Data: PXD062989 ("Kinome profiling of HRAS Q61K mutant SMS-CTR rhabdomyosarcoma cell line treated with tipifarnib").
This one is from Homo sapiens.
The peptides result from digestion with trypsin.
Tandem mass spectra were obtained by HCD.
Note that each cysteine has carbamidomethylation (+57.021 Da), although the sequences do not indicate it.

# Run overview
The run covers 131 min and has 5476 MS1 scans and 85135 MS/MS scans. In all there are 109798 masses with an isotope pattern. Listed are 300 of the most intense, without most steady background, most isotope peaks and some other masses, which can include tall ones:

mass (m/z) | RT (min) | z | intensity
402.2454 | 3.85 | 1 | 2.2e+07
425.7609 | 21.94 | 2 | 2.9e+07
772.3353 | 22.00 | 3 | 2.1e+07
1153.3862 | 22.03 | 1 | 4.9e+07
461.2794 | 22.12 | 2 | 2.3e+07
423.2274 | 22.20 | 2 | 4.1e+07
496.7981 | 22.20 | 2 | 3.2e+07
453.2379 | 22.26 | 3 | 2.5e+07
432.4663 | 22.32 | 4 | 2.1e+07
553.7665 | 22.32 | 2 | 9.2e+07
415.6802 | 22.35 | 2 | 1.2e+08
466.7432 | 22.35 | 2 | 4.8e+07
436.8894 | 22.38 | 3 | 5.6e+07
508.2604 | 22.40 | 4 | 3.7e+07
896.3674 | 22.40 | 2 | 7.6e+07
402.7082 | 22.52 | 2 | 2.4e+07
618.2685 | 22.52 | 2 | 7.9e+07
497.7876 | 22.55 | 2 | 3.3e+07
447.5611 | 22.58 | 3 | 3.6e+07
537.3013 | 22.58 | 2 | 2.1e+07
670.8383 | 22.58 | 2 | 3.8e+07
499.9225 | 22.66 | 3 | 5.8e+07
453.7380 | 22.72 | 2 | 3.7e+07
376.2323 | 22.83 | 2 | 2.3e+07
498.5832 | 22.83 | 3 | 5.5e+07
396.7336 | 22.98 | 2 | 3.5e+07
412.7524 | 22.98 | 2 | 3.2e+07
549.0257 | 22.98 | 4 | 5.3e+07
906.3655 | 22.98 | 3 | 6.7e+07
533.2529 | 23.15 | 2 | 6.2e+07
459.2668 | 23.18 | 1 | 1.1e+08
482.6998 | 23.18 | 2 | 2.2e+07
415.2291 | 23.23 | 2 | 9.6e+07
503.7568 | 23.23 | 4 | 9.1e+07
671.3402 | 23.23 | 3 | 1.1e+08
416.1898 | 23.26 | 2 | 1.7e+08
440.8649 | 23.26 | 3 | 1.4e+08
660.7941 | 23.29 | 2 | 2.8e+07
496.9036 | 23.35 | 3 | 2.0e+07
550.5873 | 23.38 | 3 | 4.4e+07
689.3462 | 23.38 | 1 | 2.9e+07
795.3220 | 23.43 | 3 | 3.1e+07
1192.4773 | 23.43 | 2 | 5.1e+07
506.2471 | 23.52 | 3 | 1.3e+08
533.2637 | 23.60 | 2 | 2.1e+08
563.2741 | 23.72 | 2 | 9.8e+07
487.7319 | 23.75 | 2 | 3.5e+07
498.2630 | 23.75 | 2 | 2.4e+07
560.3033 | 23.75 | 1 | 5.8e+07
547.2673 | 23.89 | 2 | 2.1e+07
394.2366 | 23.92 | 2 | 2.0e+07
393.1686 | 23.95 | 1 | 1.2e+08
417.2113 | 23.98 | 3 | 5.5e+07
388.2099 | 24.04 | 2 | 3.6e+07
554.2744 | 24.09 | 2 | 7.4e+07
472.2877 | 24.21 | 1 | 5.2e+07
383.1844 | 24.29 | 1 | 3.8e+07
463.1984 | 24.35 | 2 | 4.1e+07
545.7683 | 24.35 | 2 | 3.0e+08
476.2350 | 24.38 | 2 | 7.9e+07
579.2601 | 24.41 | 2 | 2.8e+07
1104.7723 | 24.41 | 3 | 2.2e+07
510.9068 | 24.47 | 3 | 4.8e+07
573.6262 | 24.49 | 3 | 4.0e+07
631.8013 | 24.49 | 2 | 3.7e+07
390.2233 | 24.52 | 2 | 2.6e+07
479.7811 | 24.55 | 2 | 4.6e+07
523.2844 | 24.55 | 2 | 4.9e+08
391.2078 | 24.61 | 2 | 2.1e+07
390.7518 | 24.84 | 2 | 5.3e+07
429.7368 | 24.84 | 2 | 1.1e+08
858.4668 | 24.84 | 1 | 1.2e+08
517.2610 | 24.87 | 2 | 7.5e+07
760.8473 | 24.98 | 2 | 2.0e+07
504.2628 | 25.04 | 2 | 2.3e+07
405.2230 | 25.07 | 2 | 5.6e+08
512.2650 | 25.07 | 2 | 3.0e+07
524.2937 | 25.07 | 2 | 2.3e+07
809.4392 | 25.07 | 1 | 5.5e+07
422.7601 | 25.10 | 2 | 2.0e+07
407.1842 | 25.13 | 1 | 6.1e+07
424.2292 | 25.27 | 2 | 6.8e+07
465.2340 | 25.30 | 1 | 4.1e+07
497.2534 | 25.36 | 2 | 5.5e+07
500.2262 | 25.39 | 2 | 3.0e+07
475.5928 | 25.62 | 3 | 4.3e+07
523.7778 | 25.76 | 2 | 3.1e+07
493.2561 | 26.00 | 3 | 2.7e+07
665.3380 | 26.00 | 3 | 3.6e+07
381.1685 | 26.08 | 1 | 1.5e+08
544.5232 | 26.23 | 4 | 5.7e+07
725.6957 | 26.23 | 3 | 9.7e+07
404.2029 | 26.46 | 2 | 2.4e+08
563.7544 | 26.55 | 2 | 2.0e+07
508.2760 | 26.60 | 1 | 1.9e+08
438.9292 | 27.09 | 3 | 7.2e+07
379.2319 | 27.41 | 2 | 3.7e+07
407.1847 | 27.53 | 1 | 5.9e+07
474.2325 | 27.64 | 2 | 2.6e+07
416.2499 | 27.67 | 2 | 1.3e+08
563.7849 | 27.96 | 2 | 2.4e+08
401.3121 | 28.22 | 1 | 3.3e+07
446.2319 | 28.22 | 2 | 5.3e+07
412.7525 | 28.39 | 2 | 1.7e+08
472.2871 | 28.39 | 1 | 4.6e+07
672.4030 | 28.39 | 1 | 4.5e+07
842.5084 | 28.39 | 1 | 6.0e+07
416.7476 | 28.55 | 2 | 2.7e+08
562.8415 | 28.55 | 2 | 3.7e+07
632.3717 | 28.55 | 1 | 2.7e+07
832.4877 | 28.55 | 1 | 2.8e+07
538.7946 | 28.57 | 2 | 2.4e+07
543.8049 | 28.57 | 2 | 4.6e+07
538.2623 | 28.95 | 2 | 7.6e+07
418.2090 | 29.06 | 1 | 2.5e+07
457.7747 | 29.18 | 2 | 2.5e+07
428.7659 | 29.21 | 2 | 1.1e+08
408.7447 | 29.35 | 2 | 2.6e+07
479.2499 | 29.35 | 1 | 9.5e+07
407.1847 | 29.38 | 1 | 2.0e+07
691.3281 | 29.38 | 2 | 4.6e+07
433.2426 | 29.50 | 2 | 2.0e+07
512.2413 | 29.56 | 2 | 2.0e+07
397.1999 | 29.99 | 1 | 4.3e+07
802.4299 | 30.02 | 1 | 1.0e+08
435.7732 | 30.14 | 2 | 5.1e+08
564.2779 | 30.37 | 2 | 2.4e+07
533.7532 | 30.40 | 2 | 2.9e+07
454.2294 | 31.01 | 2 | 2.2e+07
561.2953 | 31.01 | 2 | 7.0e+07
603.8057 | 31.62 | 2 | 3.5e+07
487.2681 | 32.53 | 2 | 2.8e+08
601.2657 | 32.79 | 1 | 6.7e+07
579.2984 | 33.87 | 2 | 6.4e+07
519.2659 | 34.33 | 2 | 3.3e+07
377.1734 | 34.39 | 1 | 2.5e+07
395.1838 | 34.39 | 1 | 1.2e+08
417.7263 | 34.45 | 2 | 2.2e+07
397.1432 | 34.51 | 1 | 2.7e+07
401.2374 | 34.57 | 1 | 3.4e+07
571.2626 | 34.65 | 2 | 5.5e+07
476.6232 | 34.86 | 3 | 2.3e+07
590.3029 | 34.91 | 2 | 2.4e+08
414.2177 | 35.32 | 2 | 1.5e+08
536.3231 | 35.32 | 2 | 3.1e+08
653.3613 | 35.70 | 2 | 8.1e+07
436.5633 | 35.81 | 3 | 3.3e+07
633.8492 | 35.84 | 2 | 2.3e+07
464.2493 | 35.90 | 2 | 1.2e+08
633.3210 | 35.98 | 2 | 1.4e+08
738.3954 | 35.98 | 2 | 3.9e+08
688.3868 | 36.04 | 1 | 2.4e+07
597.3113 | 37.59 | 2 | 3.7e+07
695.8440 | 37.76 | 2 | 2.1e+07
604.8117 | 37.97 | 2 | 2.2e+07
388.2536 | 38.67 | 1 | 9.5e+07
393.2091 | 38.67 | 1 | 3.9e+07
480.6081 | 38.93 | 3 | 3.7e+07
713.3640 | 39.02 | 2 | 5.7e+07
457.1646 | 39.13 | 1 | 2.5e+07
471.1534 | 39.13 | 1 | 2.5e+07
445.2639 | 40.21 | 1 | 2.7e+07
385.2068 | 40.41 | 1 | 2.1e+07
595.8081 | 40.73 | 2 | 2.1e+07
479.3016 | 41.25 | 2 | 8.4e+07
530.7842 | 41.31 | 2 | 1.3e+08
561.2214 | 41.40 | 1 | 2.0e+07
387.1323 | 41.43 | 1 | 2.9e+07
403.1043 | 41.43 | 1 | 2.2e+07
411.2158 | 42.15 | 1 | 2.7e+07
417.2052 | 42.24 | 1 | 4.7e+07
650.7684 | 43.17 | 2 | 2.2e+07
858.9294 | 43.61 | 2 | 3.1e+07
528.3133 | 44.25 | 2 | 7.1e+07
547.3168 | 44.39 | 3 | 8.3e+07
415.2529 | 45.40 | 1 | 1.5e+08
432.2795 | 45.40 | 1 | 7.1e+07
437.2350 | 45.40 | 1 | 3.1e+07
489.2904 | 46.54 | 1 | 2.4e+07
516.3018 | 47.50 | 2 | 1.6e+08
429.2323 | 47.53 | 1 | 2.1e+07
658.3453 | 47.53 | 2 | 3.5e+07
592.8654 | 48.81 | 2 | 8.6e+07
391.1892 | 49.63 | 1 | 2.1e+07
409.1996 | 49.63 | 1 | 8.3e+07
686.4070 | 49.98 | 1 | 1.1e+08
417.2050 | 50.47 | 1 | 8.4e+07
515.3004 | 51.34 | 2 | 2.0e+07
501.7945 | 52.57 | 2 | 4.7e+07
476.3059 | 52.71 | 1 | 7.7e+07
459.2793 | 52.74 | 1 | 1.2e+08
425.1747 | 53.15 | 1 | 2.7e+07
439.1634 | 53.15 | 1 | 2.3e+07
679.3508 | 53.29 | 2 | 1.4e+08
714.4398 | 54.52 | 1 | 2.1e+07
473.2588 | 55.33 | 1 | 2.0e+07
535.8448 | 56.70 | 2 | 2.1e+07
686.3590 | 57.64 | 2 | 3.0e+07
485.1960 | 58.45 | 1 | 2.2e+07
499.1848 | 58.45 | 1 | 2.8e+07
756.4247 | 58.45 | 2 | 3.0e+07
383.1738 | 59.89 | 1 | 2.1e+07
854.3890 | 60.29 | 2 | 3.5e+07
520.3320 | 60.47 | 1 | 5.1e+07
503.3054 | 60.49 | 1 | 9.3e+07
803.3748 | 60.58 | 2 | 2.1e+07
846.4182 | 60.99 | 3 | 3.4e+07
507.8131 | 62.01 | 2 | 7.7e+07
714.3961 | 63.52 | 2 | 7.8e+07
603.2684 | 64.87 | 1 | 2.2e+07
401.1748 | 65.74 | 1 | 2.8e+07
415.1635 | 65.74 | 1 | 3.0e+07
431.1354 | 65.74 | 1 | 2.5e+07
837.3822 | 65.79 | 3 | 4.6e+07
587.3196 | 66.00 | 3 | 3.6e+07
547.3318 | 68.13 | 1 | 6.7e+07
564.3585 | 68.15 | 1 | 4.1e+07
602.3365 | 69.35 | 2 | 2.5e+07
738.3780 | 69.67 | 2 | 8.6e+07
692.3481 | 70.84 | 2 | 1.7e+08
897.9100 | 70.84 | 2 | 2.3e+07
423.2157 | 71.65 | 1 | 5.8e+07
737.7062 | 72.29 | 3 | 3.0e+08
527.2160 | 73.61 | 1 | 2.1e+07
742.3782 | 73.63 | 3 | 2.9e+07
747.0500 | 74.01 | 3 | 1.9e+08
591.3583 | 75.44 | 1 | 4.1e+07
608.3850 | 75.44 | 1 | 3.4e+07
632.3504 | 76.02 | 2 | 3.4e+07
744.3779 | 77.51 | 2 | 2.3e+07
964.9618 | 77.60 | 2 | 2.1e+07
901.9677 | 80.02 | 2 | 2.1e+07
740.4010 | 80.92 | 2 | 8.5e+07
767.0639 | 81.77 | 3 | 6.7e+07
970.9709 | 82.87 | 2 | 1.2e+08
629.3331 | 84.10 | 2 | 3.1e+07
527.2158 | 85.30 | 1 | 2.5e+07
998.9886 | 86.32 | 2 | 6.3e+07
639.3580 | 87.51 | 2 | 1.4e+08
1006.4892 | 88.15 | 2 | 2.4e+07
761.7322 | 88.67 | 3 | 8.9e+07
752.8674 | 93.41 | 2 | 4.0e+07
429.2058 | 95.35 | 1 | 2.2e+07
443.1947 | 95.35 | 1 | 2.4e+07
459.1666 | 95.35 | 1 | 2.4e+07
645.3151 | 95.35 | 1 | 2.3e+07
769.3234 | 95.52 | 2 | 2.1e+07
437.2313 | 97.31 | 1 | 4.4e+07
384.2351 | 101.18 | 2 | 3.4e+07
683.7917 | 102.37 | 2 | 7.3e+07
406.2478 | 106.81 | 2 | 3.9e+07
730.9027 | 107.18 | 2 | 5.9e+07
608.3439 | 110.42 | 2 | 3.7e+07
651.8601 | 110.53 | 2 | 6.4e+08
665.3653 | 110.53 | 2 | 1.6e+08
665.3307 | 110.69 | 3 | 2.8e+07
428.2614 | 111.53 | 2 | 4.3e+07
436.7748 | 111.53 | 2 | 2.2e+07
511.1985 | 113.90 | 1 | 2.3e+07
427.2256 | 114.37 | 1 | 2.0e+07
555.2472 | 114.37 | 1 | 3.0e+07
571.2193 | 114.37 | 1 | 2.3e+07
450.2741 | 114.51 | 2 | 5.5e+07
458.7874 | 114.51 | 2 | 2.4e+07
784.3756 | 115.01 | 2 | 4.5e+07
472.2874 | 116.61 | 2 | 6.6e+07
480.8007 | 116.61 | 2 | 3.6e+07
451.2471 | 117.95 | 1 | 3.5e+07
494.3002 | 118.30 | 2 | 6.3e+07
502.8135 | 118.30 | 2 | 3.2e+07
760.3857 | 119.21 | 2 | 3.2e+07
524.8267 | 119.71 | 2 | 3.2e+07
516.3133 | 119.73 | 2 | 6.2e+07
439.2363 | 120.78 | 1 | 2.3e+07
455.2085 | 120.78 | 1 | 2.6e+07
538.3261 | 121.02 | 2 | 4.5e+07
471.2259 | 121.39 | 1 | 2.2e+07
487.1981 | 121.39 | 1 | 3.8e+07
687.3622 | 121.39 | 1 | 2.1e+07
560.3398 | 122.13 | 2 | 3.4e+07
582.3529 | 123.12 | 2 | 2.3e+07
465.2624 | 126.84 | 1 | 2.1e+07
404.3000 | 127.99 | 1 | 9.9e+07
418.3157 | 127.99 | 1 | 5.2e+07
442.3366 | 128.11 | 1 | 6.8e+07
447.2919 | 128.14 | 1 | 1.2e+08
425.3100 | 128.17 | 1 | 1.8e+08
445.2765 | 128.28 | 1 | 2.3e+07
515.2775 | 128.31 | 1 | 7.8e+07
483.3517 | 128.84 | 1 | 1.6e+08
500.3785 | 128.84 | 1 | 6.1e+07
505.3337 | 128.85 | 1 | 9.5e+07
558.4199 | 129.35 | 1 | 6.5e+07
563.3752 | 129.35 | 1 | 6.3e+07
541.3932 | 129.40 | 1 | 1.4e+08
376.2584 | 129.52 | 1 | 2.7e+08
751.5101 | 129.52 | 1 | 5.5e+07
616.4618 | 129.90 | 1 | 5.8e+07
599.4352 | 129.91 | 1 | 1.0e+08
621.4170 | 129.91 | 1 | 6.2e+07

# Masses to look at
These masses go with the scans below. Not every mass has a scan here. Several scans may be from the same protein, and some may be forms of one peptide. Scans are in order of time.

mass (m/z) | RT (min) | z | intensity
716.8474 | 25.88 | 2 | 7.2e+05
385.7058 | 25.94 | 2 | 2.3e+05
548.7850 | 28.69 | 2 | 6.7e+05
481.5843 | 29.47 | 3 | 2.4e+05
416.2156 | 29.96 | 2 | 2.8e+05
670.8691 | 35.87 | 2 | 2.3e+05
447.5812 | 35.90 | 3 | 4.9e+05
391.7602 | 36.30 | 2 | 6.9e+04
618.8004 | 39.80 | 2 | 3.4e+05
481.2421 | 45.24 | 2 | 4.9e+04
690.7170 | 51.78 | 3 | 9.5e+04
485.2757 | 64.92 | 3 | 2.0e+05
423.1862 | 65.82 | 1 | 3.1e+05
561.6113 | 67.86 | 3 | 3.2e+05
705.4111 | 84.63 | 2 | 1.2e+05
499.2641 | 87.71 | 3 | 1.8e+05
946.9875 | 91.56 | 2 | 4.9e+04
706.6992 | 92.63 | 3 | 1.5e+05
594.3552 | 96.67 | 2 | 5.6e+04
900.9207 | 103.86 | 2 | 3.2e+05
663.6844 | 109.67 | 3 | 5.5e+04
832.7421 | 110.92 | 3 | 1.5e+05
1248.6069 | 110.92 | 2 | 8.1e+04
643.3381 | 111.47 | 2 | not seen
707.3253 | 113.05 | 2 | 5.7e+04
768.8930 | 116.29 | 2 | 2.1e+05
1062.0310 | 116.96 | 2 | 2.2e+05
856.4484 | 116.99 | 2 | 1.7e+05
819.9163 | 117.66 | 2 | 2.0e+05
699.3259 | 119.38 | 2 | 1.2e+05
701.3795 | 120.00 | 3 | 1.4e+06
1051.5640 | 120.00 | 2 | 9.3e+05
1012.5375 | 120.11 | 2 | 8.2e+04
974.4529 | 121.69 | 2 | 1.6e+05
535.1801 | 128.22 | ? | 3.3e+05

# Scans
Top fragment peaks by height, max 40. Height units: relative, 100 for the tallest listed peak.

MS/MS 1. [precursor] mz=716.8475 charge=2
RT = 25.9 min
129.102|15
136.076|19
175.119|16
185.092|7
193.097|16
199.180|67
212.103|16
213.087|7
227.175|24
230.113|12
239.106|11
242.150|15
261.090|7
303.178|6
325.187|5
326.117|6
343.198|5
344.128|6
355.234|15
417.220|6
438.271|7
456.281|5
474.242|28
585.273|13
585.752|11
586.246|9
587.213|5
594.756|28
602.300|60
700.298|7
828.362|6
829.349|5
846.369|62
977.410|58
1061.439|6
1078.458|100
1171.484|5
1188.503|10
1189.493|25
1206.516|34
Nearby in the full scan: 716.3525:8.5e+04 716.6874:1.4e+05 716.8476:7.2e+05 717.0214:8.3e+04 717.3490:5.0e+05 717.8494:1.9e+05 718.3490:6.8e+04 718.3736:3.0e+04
Peptide candidates: {"LLQTMEDQGNQR": "almost certain"}
Source protein: Importin-5 (IPO5, O00410)
Marked peaks:
175.119,y1
199.180,a2
212.103,int(QT-H2O)
227.175,b2
230.113,int(QT)
242.150,int(LQ)
261.090,int(ME)
303.178,y2
325.187,int(LQT-H2O)
343.198,int(LQT)
355.234,b3
417.220,y3
438.271,b4-H2O
456.281,b4
474.242,y4
585.273,y5-NH3
594.756,y10-H2O^2+
602.300,y5
700.298,y6-NH3
828.362,y7-H2O
829.349,y7-NH3
846.369,y7
977.410,y8
1061.439,y9-NH3
1078.458,y9
1188.503,y10-H2O
1189.493,y10-NH3
1206.516,y10

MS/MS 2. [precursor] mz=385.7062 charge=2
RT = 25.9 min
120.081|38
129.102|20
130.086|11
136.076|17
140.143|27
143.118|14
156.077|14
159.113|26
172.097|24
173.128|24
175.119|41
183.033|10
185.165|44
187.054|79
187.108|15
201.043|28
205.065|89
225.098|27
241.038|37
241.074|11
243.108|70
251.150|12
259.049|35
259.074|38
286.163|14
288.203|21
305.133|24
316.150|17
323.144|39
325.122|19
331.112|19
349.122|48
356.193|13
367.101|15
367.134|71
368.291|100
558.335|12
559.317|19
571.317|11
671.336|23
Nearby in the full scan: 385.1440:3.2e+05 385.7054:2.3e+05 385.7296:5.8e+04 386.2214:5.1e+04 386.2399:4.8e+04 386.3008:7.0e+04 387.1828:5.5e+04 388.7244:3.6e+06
Peptide candidates: {"VSDILHS": "more likely than not"}
Source protein: Importin-5 (IPO5, O00410) (or a close relative), if the peptide is right
Marked peaks:
159.113,a2
187.108,b2
225.098,y2-H2O
243.108,y2
356.193,y3
671.336,y6

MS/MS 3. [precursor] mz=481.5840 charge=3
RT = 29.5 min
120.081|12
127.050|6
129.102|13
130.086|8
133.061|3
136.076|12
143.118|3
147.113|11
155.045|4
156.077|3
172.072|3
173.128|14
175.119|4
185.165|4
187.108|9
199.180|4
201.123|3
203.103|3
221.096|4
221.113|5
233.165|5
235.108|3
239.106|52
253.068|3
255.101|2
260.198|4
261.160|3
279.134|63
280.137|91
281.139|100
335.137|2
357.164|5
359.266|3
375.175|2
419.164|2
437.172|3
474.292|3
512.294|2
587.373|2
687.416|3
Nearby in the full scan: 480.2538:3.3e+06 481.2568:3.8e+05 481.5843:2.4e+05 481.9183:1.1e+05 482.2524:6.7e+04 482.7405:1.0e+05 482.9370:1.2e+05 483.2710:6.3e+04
Peptide candidates: {"GNQQQHYLDVIK": "highly likely"}
Source protein: Importin-5 (IPO5, O00410)
Marked peaks:
129.102,y1-H2O
130.086,y1-NH3
136.076,Y immonium
147.113,y1
155.045,b2-NH3
172.072,b2
260.198,y2
359.266,y3
474.292,y4
587.373,y5

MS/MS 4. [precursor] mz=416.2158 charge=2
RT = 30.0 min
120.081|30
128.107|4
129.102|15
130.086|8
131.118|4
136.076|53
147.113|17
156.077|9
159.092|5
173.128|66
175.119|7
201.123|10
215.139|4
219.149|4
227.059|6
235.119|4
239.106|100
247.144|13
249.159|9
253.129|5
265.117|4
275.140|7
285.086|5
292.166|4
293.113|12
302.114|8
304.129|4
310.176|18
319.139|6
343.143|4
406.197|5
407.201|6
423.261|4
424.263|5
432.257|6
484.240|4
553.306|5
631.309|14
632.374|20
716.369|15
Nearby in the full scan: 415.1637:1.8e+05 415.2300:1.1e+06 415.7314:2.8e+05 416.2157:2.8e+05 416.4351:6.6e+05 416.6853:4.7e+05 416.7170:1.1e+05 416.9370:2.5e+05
Peptide candidates: {"SIFSSYK": "highly likely"}
Source protein: Importin-5 (IPO5, O00410)
Marked peaks:
120.081,F immonium
129.102,y1-H2O
130.086,y1-NH3
136.076,Y immonium
147.113,y1
173.128,a2
201.123,b2
292.166,y2-H2O
310.176,y2
484.240,y4
631.309,y5

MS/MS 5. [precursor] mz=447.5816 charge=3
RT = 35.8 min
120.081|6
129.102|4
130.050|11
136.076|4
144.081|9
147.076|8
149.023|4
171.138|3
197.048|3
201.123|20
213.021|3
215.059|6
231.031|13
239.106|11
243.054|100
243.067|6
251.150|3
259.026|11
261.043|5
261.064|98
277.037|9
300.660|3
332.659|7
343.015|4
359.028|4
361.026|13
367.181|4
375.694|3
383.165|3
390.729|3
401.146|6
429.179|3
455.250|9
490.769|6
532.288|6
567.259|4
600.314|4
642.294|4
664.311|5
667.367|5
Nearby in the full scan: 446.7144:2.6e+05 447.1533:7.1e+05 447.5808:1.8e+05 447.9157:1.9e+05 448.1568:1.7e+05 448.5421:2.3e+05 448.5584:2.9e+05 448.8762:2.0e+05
Peptide candidates: {"YLRPHLEATLQ": "highly likely"}
Source protein: Importin-5 (IPO5, O00410)
Marked peaks:
130.050,y1-NH3
136.076,Y immonium
147.076,y1
390.729,b6^2+
455.250,b7^2+
490.769,b8^2+
532.288,b9-H2O^2+
667.367,b5

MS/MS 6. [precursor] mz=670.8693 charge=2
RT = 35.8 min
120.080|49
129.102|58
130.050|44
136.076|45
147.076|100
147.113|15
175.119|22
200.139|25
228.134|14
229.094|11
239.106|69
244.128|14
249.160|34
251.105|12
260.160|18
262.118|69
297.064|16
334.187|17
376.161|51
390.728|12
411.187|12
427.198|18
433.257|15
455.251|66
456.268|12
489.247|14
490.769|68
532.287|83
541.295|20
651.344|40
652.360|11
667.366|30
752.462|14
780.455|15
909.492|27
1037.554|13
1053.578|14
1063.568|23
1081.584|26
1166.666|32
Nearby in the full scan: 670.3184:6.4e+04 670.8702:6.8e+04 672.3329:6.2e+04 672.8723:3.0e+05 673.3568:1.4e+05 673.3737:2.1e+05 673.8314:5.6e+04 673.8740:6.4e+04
The same neutral mass as scan 5, at another charge and at about the same time. The peaks in common include scan 5's b5, b6^2+, b7^2+, b8^2+ and y1.
Peptide candidates: {"YLRPHLEATLQ": "almost certain"}
Source protein: Importin-5 (IPO5, O00410)
Marked peaks:
130.050,y1-NH3
136.076,Y immonium
147.076,y1
249.160,a2
260.160,y2
334.187,b5^2+
390.728,b6^2+
433.257,b3
455.251,b7^2+
490.769,b8^2+
532.287,b9-H2O^2+
541.295,b9^2+
667.366,b5
780.455,b6
909.492,b7
1053.578,a9
1063.568,b9-H2O
1081.584,b9

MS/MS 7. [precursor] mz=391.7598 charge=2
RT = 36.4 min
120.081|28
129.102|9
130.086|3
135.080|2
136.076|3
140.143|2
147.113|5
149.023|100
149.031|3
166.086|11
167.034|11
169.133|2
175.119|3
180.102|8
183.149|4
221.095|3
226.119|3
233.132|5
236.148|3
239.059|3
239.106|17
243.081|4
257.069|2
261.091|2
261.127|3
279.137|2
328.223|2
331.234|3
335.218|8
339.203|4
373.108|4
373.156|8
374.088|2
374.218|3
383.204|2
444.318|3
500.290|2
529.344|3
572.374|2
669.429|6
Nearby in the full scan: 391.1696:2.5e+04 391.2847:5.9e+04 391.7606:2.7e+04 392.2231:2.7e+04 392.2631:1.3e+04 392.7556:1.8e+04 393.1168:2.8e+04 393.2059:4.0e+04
Peptide candidates: {"LPQLLAK": "highly likely"}
Source protein: Cohesin subunit SA-2 (STAG2, Q8N3U4) (or a close relative)
Marked peaks:
129.102,y1-H2O
130.086,y1-NH3
147.113,y1
183.149,a2
331.234,y3
335.218,y6^2+
339.203,b3
444.318,y4
572.374,y5
669.429,y6

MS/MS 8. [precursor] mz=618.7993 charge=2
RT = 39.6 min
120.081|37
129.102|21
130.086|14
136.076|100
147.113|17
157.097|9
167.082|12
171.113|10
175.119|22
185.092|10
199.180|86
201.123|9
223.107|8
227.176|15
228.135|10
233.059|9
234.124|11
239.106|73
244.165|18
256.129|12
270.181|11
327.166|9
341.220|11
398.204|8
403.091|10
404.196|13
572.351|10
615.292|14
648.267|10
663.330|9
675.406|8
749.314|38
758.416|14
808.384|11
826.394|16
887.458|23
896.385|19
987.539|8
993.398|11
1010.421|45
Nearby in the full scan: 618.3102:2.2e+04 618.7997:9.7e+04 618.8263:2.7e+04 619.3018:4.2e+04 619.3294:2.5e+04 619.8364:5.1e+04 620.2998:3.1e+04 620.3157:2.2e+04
Peptide candidates: {"LINFTEDCPK": "almost certain"}
Source protein: Importin-5 (IPO5, O00410)
Marked peaks:
120.081,F immonium
129.102,y1-H2O
130.086,y1-NH3
147.113,y1
199.180,a2
227.176,b2
228.135,int(IN)
244.165,y2
341.220,b3
404.196,y3
648.267,y5
749.314,y6
896.385,y7
993.398,y8-NH3
1010.421,y8

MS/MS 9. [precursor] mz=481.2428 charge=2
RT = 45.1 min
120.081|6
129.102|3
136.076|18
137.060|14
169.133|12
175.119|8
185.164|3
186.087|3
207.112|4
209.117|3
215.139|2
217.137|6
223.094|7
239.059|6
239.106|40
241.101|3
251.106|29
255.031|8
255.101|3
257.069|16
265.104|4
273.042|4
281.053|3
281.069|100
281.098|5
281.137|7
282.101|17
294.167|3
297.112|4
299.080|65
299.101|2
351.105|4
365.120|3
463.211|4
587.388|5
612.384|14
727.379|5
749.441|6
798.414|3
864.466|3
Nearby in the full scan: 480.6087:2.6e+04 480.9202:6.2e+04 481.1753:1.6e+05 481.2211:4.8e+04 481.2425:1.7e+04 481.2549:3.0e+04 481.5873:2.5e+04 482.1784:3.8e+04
Peptide candidates: {"YAEYFLR": "about even"}
Source protein: Importin-5 (IPO5, O00410), if the peptide is right
Marked peaks:
120.081,F immonium
136.076,Y immonium
175.119,y1
207.112,a2
727.379,y5
798.414,y6

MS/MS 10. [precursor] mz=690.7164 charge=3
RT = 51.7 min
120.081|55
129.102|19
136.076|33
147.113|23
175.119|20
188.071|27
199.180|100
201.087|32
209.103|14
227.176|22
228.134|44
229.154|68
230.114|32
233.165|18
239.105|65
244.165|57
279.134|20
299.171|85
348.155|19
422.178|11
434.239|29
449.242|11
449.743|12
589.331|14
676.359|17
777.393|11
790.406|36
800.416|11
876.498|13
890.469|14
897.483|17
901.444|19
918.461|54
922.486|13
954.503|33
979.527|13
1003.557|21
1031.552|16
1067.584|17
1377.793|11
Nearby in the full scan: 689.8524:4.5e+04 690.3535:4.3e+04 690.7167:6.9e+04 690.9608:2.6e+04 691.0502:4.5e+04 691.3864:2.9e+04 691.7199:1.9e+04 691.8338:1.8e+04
Peptide candidates: {"LIESNHPIVLGPNNTNLPK": "highly likely"}
Source protein: Importin-5 (IPO5, O00410)
Marked peaks:
129.102,y1-H2O
147.113,y1
199.180,a2
227.176,b2
244.165,y2
449.242,y8^2+
449.743,y8^2+ 13C
897.483,y8
922.486,y17^2+
954.503,y9
1003.557,b9
1067.584,y10

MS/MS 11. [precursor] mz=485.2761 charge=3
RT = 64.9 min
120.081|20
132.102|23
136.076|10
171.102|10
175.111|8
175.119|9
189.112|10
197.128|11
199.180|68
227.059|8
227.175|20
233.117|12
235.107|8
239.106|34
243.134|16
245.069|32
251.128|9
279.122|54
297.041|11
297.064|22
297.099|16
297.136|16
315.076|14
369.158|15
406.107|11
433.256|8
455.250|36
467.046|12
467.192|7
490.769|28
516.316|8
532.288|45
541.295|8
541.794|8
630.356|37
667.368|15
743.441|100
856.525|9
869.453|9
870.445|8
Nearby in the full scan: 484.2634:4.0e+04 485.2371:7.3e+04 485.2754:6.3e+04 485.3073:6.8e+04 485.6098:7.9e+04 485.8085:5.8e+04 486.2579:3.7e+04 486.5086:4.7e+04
Compared with scan 6, this peptide measures about 113.08 Da heavier. Recurring here: that scan's b3, b5, b7^2+, b8^2+ and b9^2+.
Peptide candidates: {"YLRPHLEATLQL": "almost certain"}
Source protein: Importin-5 (IPO5, O00410)
Marked peaks:
132.102,y1
136.076,Y immonium
243.134,y2-NH3
433.256,b3
455.250,b7^2+
490.769,b8^2+
532.288,b9-H2O^2+
541.295,b9^2+
541.794,b9^2+ 13C
667.368,b5

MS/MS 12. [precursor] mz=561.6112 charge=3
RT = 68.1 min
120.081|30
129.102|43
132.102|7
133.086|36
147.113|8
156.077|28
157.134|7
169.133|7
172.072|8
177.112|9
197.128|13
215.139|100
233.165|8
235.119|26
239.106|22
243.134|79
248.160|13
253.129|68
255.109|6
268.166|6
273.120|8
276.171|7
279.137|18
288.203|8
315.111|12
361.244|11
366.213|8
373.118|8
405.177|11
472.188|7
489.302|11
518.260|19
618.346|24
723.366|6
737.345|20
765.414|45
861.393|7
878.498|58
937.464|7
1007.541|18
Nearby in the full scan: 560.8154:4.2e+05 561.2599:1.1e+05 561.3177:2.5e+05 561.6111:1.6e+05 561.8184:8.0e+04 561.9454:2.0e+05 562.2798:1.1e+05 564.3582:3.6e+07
Peptide candidates: {"FKPDCVNVEEVLPH": "highly likely"}
Source protein: Importin-5 (IPO5, O00410)
Marked peaks:
120.081,F immonium
156.077,y1
235.119,y2-H2O
253.129,y2
276.171,b2
366.213,y3
723.366,y6
861.393,b7

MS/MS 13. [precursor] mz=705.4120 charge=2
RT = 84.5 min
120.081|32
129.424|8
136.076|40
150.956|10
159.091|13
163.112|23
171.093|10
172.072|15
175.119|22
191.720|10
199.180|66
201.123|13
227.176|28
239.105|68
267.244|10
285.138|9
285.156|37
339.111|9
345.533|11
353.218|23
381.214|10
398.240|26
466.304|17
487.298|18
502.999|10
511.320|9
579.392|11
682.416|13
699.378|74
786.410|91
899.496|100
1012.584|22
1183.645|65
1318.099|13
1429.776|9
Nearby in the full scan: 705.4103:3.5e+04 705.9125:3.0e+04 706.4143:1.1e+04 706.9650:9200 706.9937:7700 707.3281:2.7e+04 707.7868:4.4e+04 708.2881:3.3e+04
Peptide candidates: {"LLGNLLSPDNVVR": "almost certain"}
Source protein: Importin-5 (IPO5, O00410)
Marked peaks:
172.072,int(GN)
175.119,y1
199.180,a2
201.123,int(LS)
227.176,b2
285.156,int(LGN)
381.214,b4-NH3
398.240,b4
487.298,y4
511.320,b5
699.378,y6
786.410,y7
899.496,y8
1012.584,y9
1183.645,y11

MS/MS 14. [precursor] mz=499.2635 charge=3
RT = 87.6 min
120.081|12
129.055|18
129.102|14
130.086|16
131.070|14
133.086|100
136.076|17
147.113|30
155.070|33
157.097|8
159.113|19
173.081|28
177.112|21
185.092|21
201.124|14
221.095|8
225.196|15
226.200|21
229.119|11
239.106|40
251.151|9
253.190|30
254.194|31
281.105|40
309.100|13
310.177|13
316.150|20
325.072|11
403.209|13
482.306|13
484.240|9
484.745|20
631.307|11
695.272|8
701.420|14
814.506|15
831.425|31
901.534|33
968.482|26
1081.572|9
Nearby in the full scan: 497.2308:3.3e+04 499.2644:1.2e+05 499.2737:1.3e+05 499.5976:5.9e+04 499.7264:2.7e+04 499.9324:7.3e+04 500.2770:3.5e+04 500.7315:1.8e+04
Compared with scan 4, this peptide measures about 664.35 Da heavier. Recurring here: scan 4's y1, y2, y4 and y5.
Peptide candidates: {"VSDILHSIFSSYK": "almost certain"}
Source protein: Importin-5 (IPO5, O00410)
Marked peaks:
120.081,F immonium
129.102,y1-H2O
130.086,y1-NH3
136.076,Y immonium
147.113,y1
159.113,a2
310.177,y2
316.150,int(SDI)
484.240,y4
484.745,y8^2+
631.307,y5
831.425,y7
968.482,y8
1081.572,y9

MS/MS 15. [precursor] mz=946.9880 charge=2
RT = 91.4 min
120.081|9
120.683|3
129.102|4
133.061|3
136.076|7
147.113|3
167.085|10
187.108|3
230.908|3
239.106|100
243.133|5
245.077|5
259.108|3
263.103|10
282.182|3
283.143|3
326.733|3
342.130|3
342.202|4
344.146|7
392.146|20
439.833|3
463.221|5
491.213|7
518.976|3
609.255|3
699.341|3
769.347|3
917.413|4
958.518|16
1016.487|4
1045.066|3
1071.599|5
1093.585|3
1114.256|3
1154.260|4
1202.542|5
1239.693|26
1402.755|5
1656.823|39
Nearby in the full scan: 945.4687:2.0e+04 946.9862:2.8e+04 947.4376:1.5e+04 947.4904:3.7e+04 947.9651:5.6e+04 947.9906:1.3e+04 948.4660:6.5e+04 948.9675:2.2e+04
Peptide candidates: {"FDEVYPALPSDVQTAIK": "highly likely"}
Source protein: Importin-5 (IPO5, O00410)
Marked peaks:
120.081,F immonium
129.102,y1-H2O
136.076,Y immonium
147.113,y1
263.103,b2
282.182,int(PAL)
344.146,int(DEV)
392.146,b3
463.221,a4
491.213,b4
958.518,y9
1071.599,y10
1239.693,y12
1402.755,y13

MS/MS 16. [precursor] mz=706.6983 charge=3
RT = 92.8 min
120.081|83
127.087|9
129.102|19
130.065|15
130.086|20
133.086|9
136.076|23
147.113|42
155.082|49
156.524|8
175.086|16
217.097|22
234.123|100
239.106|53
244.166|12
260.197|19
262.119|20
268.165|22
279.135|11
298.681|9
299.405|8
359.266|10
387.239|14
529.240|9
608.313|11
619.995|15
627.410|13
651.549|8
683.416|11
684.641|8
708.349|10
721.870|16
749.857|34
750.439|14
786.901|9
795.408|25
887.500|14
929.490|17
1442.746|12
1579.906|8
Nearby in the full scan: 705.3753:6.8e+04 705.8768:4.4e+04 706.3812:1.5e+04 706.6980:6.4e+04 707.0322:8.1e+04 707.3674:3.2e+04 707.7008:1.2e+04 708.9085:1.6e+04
Against scan 3, this peptide measures about 675.34 Da heavier. Shared peaks include scan 3's y1, y2 and y3.
Peptide candidates: {"NFPGIFGNQQQHYLDVIK": "highly likely"}
Source protein: Importin-5 (IPO5, O00410)
Marked peaks:
120.081,F immonium
127.087,int(PG-CO)
129.102,y1-H2O
130.086,y1-NH3
136.076,Y immonium
147.113,y1
155.082,int(PG)
234.123,a2
260.197,y2
262.119,b2
268.165,int(PGI)
359.266,y3
529.240,int(HYLD)
721.870,y12^2+
750.439,y6
786.901,y13-NH3^2+
795.408,y13^2+
887.500,y7
1442.746,y12

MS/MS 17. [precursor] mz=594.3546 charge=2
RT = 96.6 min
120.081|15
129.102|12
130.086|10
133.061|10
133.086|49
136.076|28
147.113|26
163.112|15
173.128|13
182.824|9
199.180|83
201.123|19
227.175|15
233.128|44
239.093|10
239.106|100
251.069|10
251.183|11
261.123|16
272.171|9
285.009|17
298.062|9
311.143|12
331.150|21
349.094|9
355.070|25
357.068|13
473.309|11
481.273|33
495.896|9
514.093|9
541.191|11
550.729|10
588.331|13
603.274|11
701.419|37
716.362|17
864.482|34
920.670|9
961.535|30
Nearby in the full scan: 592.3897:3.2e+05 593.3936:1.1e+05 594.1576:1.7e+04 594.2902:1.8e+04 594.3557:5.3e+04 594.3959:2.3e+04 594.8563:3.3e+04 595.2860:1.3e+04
Peptide candidates: {"LIPYLDNLVK": "almost certain"}
Source protein: Importin-5 (IPO5, O00410)
Marked peaks:
129.102,y1-H2O
130.086,y1-NH3
136.076,Y immonium
147.113,y1
199.180,a2
227.175,b2
473.309,y4
481.273,y8^2+
588.331,y5
603.274,int(PYLDN)
701.419,y6
716.362,int(PYLDNL)
864.482,y7
961.535,y8

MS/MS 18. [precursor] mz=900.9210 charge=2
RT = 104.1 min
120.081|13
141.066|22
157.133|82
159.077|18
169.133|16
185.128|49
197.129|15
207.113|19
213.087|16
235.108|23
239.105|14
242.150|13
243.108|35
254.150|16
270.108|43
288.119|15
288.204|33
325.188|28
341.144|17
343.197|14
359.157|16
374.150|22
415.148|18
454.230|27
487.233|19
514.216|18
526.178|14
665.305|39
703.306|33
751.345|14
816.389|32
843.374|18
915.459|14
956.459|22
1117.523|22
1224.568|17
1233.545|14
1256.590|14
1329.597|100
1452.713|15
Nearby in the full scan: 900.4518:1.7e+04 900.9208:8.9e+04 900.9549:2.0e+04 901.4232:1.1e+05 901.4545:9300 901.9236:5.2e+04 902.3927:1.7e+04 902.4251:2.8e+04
Peptide candidates: {"AIGTEPDSDVLSEIMHS": "almost certain"}
Source protein: Importin-5 (IPO5, O00410)
Marked peaks:
141.066,int(GT-H2O)
157.133,a2
159.077,int(GT)
185.128,b2
213.087,int(PD)
242.150,b3
243.108,y2
270.108,int(GTE-H2O)
288.119,int(GTE)
325.188,b4-H2O
343.197,b4
374.150,y3
415.148,int(PDSD)
454.230,b5-H2O
487.233,y4
514.216,int(PDSDV)
665.305,y12^2+
703.306,y6
816.389,y7
915.459,y8
1117.523,y10
1329.597,y12

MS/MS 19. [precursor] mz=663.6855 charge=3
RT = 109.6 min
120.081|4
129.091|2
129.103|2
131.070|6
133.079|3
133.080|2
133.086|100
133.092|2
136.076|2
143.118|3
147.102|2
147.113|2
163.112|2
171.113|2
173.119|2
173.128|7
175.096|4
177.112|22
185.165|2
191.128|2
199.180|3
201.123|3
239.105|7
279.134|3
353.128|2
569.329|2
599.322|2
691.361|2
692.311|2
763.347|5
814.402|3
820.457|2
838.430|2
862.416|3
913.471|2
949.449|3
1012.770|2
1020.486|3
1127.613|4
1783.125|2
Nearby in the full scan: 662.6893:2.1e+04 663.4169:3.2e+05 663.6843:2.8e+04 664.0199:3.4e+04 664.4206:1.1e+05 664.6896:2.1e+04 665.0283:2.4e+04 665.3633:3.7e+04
Peptide candidates: {"VLEQVVTSIASVADTAEEK": "highly likely"}
Source protein: Importin-5 (IPO5, O00410)
Marked peaks:
129.103,y1-H2O
147.113,y1
185.165,a2
569.329,b5
692.311,y6
763.347,y7
862.416,y8
949.449,y9
1020.486,y10

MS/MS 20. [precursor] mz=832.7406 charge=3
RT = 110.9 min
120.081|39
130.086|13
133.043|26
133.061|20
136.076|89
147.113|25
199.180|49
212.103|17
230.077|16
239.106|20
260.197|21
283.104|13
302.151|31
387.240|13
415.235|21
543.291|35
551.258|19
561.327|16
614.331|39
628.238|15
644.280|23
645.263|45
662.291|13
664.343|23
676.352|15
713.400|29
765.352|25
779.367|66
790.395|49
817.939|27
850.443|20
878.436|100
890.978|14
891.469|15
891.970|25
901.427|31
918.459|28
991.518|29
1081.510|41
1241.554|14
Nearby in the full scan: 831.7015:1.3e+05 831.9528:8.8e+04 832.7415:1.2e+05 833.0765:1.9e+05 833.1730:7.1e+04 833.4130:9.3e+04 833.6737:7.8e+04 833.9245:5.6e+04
Peptide candidates: {"LLPGFLQAVNDSCYQNDDSVLK": "highly likely"}
Source protein: Importin-5 (IPO5, O00410)
Marked peaks:
120.081,F immonium
130.086,y1-NH3
133.043,C(cam) immonium
136.076,Y immonium
147.113,y1
199.180,a2
260.197,y2
302.151,int(PGF)
415.235,int(LPGF)
543.291,int(PGFLQ)
561.327,y5
614.331,int(PGFLQA)
676.352,y6
790.395,y7
901.427,y8-NH3
918.459,y8
1081.510,y9
1241.554,y10

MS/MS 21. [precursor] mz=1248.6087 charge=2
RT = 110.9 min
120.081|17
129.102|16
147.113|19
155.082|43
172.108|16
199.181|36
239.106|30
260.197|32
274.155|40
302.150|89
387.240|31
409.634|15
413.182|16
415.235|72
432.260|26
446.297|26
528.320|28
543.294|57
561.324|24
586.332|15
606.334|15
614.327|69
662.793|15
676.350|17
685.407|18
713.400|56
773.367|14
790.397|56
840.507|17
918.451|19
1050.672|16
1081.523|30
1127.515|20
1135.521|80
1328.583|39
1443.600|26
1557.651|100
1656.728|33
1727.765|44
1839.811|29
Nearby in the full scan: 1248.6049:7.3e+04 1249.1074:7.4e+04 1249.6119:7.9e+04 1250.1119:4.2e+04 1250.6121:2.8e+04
The same neutral mass as scan 20, in a different charge state and at about the same time. The peaks in common include that scan's y1, y2, y5, y6, y7, y8 and y9.
Peptide candidates: {"LLPGFLQAVNDSCYQNDDSVLK": "almost certain"}
Source protein: Importin-5 (IPO5, O00410)
Marked peaks:
120.081,F immonium
129.102,y1-H2O
147.113,y1
155.082,int(PG)
199.181,a2
260.197,y2
302.150,int(PGF)
415.235,int(LPGF)
446.297,y4
528.320,b5
543.294,int(PGFLQ)
561.324,y5
614.327,int(PGFLQA)
676.350,y6
773.367,y7-NH3
790.397,y7
840.507,b8
918.451,y8
1081.523,y9
1135.521,y20^2+
1328.583,y11
1443.600,y12
1557.651,y13
1656.728,y14
1727.765,y15

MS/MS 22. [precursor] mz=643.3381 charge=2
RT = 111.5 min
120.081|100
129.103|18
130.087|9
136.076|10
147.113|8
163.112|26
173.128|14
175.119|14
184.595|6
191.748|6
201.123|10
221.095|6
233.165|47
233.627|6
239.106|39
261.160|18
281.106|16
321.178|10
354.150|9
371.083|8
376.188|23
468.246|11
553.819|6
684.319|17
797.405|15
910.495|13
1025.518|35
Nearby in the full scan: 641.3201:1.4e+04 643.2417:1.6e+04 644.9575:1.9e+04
Peptide candidates: {"FLDILSEFSSK": "almost certain"}
Source protein: Cohesin subunit SA-2 (STAG2, Q8N3U4)
Marked peaks:
120.081,F immonium
129.103,y1-H2O
130.087,y1-NH3
147.113,y1
173.128,int(LS-CO)
201.123,int(LS)
233.165,a2
261.160,b2
321.178,y3
376.188,b3
468.246,y4
684.319,y6
797.405,y7
910.495,y8
1025.518,y9

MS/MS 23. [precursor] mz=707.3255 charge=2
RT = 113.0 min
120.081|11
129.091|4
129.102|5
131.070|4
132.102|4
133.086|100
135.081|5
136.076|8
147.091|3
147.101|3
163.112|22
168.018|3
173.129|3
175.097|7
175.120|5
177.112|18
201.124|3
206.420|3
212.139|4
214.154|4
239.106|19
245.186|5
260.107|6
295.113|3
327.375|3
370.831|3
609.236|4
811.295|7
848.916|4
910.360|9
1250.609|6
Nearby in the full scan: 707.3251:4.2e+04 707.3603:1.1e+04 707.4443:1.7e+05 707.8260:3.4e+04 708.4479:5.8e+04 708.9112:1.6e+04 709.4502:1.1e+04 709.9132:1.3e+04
Peptide candidates: {"FM[+15.9949]QDASDVMQLL": "highly likely"}
Source protein: Importin-5 (IPO5, O00410)
Marked peaks:
120.081,F immonium
132.102,y1
245.186,y2
295.113,b2
609.236,b5
811.295,b7
910.360,b8

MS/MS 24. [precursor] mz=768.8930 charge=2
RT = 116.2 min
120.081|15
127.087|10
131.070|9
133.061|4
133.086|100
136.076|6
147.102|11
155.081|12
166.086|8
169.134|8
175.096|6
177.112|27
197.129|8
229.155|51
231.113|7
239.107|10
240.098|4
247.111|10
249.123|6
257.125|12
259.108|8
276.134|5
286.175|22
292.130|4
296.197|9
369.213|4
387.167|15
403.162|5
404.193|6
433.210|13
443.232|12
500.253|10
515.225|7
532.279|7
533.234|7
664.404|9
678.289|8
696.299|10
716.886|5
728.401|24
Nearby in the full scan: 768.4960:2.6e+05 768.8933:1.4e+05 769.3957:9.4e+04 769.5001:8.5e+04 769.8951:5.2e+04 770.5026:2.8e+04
Peptide candidates: {"EFQQYLPVVM[+15.9949]GPL": "almost certain"}
Source protein: Importin-5 (IPO5, O00410)
Marked peaks:
120.081,F immonium
136.076,Y immonium
229.155,y2
249.123,a2
259.108,b2-H2O
286.175,y3
296.197,int(PVV)
369.213,y4-CH4SO
387.167,b3-H2O
404.193,int(FQQ)
433.210,y4
443.232,int(PVVM[+15.9949])
500.253,int(PVVM[+15.9949]G)
515.225,b4-H2O
532.279,y5
533.234,b4
664.404,y7-CH4SO
678.289,b5-H2O
696.299,b5
728.401,y7

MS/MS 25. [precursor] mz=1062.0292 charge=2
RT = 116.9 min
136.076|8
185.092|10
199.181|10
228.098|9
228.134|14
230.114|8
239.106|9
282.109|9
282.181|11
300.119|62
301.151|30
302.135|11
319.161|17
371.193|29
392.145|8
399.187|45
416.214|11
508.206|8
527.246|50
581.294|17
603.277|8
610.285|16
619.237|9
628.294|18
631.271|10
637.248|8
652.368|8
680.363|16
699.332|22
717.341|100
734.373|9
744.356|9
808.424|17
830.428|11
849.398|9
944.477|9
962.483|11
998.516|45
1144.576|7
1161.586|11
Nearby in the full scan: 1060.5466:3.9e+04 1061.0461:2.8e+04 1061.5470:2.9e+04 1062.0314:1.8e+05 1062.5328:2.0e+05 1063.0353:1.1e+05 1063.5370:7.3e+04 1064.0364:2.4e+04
Peptide candidates: {"LLSSAFDEVYPALPSDVQTA": "highly likely"}
Source protein: Importin-5 (IPO5, O00410)
Marked peaks:
136.076,Y immonium
185.092,int(PS)
199.181,a2
228.134,int(VQ)
230.114,int(QT)
282.109,int(PSD-H2O)
282.181,int(PAL)
300.119,int(PSD)
301.151,y3-H2O
302.135,y3-NH3
319.161,y3
392.145,int(FDE)
399.187,int(PSDV)
527.246,int(PSDVQ)
581.294,int(PALPSD)
628.294,int(PSDVQT)
699.332,y7-H2O
717.341,y7
734.373,b7
830.428,y8
944.477,b9-H2O
962.483,b9
998.516,y10
1161.586,y11

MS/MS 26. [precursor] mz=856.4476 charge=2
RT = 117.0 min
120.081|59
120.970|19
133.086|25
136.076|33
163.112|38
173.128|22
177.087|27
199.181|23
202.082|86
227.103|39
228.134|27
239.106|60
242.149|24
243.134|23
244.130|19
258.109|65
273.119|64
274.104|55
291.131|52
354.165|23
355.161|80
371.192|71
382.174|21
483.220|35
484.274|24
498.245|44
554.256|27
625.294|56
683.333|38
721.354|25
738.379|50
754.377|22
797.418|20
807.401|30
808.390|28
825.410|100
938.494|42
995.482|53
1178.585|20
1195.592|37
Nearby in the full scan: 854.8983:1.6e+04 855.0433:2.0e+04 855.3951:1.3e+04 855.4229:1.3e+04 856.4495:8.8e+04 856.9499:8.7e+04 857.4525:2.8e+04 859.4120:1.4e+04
Peptide candidates: {"LSPEQQAAIQELLNSA": "highly likely"}
Source protein: Importin-5 (IPO5, O00410)
Marked peaks:
173.128,a2
177.087,y2
273.119,y3-H2O
274.104,y3-NH3
291.131,y3
355.161,int(PEQ)
371.192,int(IQE)
483.220,int(PEQQ)
484.274,int(IQEL)
554.256,int(PEQQA)
625.294,int(PEQQAA)
683.333,b6
754.377,b7
797.418,a8
807.401,b8-H2O
808.390,b8-NH3
825.410,b8
938.494,b9
1178.585,b11-NH3
1195.592,b11

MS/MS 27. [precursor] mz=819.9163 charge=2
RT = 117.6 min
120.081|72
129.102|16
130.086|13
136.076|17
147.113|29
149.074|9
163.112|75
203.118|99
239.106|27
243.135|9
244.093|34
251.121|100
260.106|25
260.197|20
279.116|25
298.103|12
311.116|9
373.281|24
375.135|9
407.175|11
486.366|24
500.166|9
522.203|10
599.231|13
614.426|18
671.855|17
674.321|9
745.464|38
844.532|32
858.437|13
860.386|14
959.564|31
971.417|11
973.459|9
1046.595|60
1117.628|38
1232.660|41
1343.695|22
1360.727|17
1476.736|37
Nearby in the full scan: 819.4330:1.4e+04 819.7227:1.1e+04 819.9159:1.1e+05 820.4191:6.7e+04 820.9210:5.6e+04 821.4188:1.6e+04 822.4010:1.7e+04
Peptide candidates: {"FMQDASDVMQLLLK": "almost certain"}
Source protein: Importin-5 (IPO5, O00410)
Marked peaks:
120.081,F immonium
129.102,y1-H2O
130.086,y1-NH3
147.113,y1
244.093,int(QD)
251.121,a2
260.106,int(MQ)
260.197,y2
279.116,b2
373.281,y3
375.135,int(MQD)
407.175,b3
486.366,y4
522.203,b4
614.426,y5
671.855,y12-H2O^2+
745.464,y6
844.532,y7
959.564,y8
1046.595,y9
1117.628,y10
1232.660,y11
1343.695,y12-NH3
1360.727,y12

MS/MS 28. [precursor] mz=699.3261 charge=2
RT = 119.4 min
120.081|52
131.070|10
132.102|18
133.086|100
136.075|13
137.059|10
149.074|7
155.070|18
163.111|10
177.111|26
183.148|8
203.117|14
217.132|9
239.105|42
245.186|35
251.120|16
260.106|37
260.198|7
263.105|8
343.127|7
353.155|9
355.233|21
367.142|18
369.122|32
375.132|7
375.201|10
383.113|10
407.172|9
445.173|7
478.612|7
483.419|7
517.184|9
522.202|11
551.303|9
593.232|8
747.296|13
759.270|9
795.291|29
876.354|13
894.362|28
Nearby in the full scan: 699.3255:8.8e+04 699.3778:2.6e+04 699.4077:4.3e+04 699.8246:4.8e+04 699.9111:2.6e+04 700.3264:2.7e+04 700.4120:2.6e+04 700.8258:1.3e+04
Relative to scan 23, this peptide measures about 16.00 Da lighter. Shared peaks include that scan's y1 and y2. Shifted by that mass: that scan's b5 to 593.232, b7 to 795.291, b8 to 894.362.
Peptide candidates: {"FMQDASDVMQLL": "almost certain"}
Source protein: Importin-5 (IPO5, O00410)
Marked peaks:
120.081,F immonium
132.102,y1
245.186,y2
251.120,a2
355.233,y3-H2O
375.132,int(MQD)
407.172,b3
522.202,b4
593.232,b5
795.291,b7
876.354,b8-H2O
894.362,b8

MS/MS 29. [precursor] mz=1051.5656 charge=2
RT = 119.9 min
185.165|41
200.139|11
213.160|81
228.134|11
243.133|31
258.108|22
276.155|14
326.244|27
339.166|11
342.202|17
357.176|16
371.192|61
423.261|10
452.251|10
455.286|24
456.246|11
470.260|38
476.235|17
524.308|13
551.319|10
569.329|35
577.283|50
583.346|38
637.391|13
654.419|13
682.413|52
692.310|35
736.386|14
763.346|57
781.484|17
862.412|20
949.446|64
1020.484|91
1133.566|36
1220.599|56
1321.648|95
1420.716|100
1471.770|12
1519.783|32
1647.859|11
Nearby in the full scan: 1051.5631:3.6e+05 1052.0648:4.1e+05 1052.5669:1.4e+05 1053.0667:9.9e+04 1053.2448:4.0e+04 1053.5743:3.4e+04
Compared with scan 19, the neutral mass is about 113.08 Da heavier. The peaks in common include scan 19's y6, y7, y8, y9 and y10. Shifted by that mass: scan 19's b5 to 682.413 (b6 here).
Peptide candidates: {"LVLEQVVTSIASVADTAEEK": "almost certain"}
Source protein: Importin-5 (IPO5, O00410)
Marked peaks:
185.165,a2
200.139,int(QV-CO)
213.160,b2
228.134,int(QV)
243.133,int(LE)
258.108,int(EQ)
276.155,y2
326.244,b3
339.166,int(EQV-H2O)
342.202,int(VLE)
357.176,int(EQV)
371.192,int(LEQ)
455.286,b4
456.246,int(EQVV)
470.260,int(VLEQ)
476.235,y4
577.283,y5
583.346,b5
654.419,a6
682.413,b6
692.310,y6
763.346,y7
781.484,b7
862.412,y8
949.446,y9
1020.484,y10
1133.566,y11
1220.599,y12
1321.648,y13
1420.716,y14
1519.783,y15

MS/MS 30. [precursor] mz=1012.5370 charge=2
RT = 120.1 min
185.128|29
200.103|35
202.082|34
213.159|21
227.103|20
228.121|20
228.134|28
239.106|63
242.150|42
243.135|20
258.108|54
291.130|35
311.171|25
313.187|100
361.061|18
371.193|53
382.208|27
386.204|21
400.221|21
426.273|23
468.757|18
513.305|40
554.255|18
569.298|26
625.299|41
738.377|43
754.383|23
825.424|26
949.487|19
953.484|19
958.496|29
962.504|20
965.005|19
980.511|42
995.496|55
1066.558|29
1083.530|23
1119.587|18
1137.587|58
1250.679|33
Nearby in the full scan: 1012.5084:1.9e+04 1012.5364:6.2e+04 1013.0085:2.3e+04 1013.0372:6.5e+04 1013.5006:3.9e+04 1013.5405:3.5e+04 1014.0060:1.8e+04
Against scan 26, this peptide measures about 312.18 Da heavier. The peaks in common include scan 26's y3. Moved by the same mass: that scan's b6 to 995.496 (b9 here), b7 to 1066.558 (b10 here), b8 to 1137.587 (b11 here), b9 to 1250.679 (b12 here).
Peptide candidates: {"IAQLSPEQQAAIQELLNSA": "almost certain"}
Source protein: Importin-5 (IPO5, O00410)
Marked peaks:
185.128,b2
291.130,y3
313.187,b3
371.193,int(IQE)
386.204,y4-H2O
400.221,int(AQLS)
426.273,b4
513.305,b5
554.255,int(PEQQA)
995.496,b9
1066.558,b10
1119.587,b11-H2O
1137.587,b11
1250.679,b12

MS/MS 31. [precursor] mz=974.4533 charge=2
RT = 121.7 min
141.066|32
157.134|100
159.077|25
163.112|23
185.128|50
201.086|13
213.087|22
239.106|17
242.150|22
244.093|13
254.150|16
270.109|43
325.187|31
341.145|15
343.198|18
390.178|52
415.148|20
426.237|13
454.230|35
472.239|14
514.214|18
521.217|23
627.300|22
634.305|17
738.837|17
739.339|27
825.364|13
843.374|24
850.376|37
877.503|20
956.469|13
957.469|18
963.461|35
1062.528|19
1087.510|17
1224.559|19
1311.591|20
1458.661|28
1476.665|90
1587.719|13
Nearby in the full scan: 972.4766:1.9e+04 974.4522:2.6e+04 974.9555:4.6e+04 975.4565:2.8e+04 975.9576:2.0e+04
Against scan 18, this peptide measures about 147.06 Da heavier. Shared peaks include scan 18's b2, b3 and b4. Moved by the same mass: scan 18's y2 to 390.178 (y3 here), y3 to 521.217 (y4 here), y4 to 634.305 (y5 here), y6 to 850.376 (y7 here), y7 to 963.461 (y8 here).
Peptide candidates: {"AIGTEPDSDVLSEIMHSF": "almost certain"}
Source protein: Importin-5 (IPO5, O00410)
Marked peaks:
141.066,int(GT-H2O)
157.134,a2
159.077,int(GT)
185.128,b2
213.087,int(PD)
242.150,b3
325.187,b4-H2O
343.198,b4
390.178,y3
415.148,int(PDSD)
454.230,b5-H2O
472.239,b5
514.214,int(PDSDV)
521.217,y4
627.300,int(PDSDVL)
634.305,y5
738.837,y13^2+
739.339,y13^2+ 13C
850.376,y7
963.461,y8
1062.528,y9
1458.661,y13-H2O
1476.665,y13

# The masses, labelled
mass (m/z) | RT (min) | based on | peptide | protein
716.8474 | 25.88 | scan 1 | LLQTMEDQGNQR | IPO5
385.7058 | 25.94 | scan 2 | VSDILHS (uncertain) | IPO5 (or a close relative), if the peptide is right
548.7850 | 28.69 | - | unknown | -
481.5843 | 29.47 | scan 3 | GNQQQHYLDVIK | IPO5
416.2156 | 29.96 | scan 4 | SIFSSYK | IPO5
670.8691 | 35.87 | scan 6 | YLRPHLEATLQ | IPO5
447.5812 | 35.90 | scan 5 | YLRPHLEATLQ | IPO5
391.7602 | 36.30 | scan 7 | LPQLLAK | STAG2 (or a close relative)
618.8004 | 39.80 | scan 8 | LINFTEDCPK | IPO5
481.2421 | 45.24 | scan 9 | YAEYFLR (uncertain) | IPO5, if the peptide is right
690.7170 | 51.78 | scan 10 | LIESNHPIVLGPNNTNLPK | IPO5
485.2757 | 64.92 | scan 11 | YLRPHLEATLQL | IPO5
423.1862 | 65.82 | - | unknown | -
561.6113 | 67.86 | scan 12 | FKPDCVNVEEVLPH | IPO5
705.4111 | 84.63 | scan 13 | LLGNLLSPDNVVR | IPO5
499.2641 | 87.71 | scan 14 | VSDILHSIFSSYK | IPO5
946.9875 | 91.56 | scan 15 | FDEVYPALPSDVQTAIK | IPO5
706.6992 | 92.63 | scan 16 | NFPGIFGNQQQHYLDVIK | IPO5
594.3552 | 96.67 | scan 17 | LIPYLDNLVK | IPO5
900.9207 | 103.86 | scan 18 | AIGTEPDSDVLSEIMHS | IPO5
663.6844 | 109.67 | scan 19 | VLEQVVTSIASVADTAEEK | IPO5
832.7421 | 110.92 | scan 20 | LLPGFLQAVNDSCYQNDDSVLK | IPO5
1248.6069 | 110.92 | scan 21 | LLPGFLQAVNDSCYQNDDSVLK | IPO5
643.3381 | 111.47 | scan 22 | FLDILSEFSSK | STAG2
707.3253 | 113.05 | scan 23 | FM[+15.9949]QDASDVMQLL | IPO5
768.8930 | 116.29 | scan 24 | EFQQYLPVVM[+15.9949]GPL | IPO5
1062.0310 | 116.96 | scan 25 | LLSSAFDEVYPALPSDVQTA | IPO5
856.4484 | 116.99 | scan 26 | LSPEQQAAIQELLNSA | IPO5
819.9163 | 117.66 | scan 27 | FMQDASDVMQLLLK | IPO5
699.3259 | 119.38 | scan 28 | FMQDASDVMQLL | IPO5
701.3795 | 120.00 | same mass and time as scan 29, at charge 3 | LVLEQVVTSIASVADTAEEK | IPO5
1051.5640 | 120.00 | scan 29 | LVLEQVVTSIASVADTAEEK | IPO5
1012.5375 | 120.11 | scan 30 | IAQLSPEQQAAIQELLNSA | IPO5
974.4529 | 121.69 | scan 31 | AIGTEPDSDVLSEIMHSF | IPO5
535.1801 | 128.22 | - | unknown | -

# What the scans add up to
- Scans 1, 3, 4, 5, 6, 8, 10, 11, 12, 13, 14, 15, 16, 17, 18, 19, 20, 21, 23, 24, 25, 26, 27, 28, 29, 30 and 31: 24 peptides of Importin-5 (IPO5, O00410). These scans cover residues 14-26, 69-90, 157-174, 217-238, 250-261, 446-457, 466-475, 478-487, 507-526, 573-586, 618-630, 756-773, 842-854, 982-995, 1019-1037 and 1079-1097 of its 1097 residues. Scans 2 and 9 may belong here too.
- Scans 7 and 22: 2 peptides of Cohesin subunit SA-2 (STAG2, Q8N3U4). These scans cover residues 571-577 and 999-1009 of its 1231 residues. 1 of the peptides could also come from a close relative.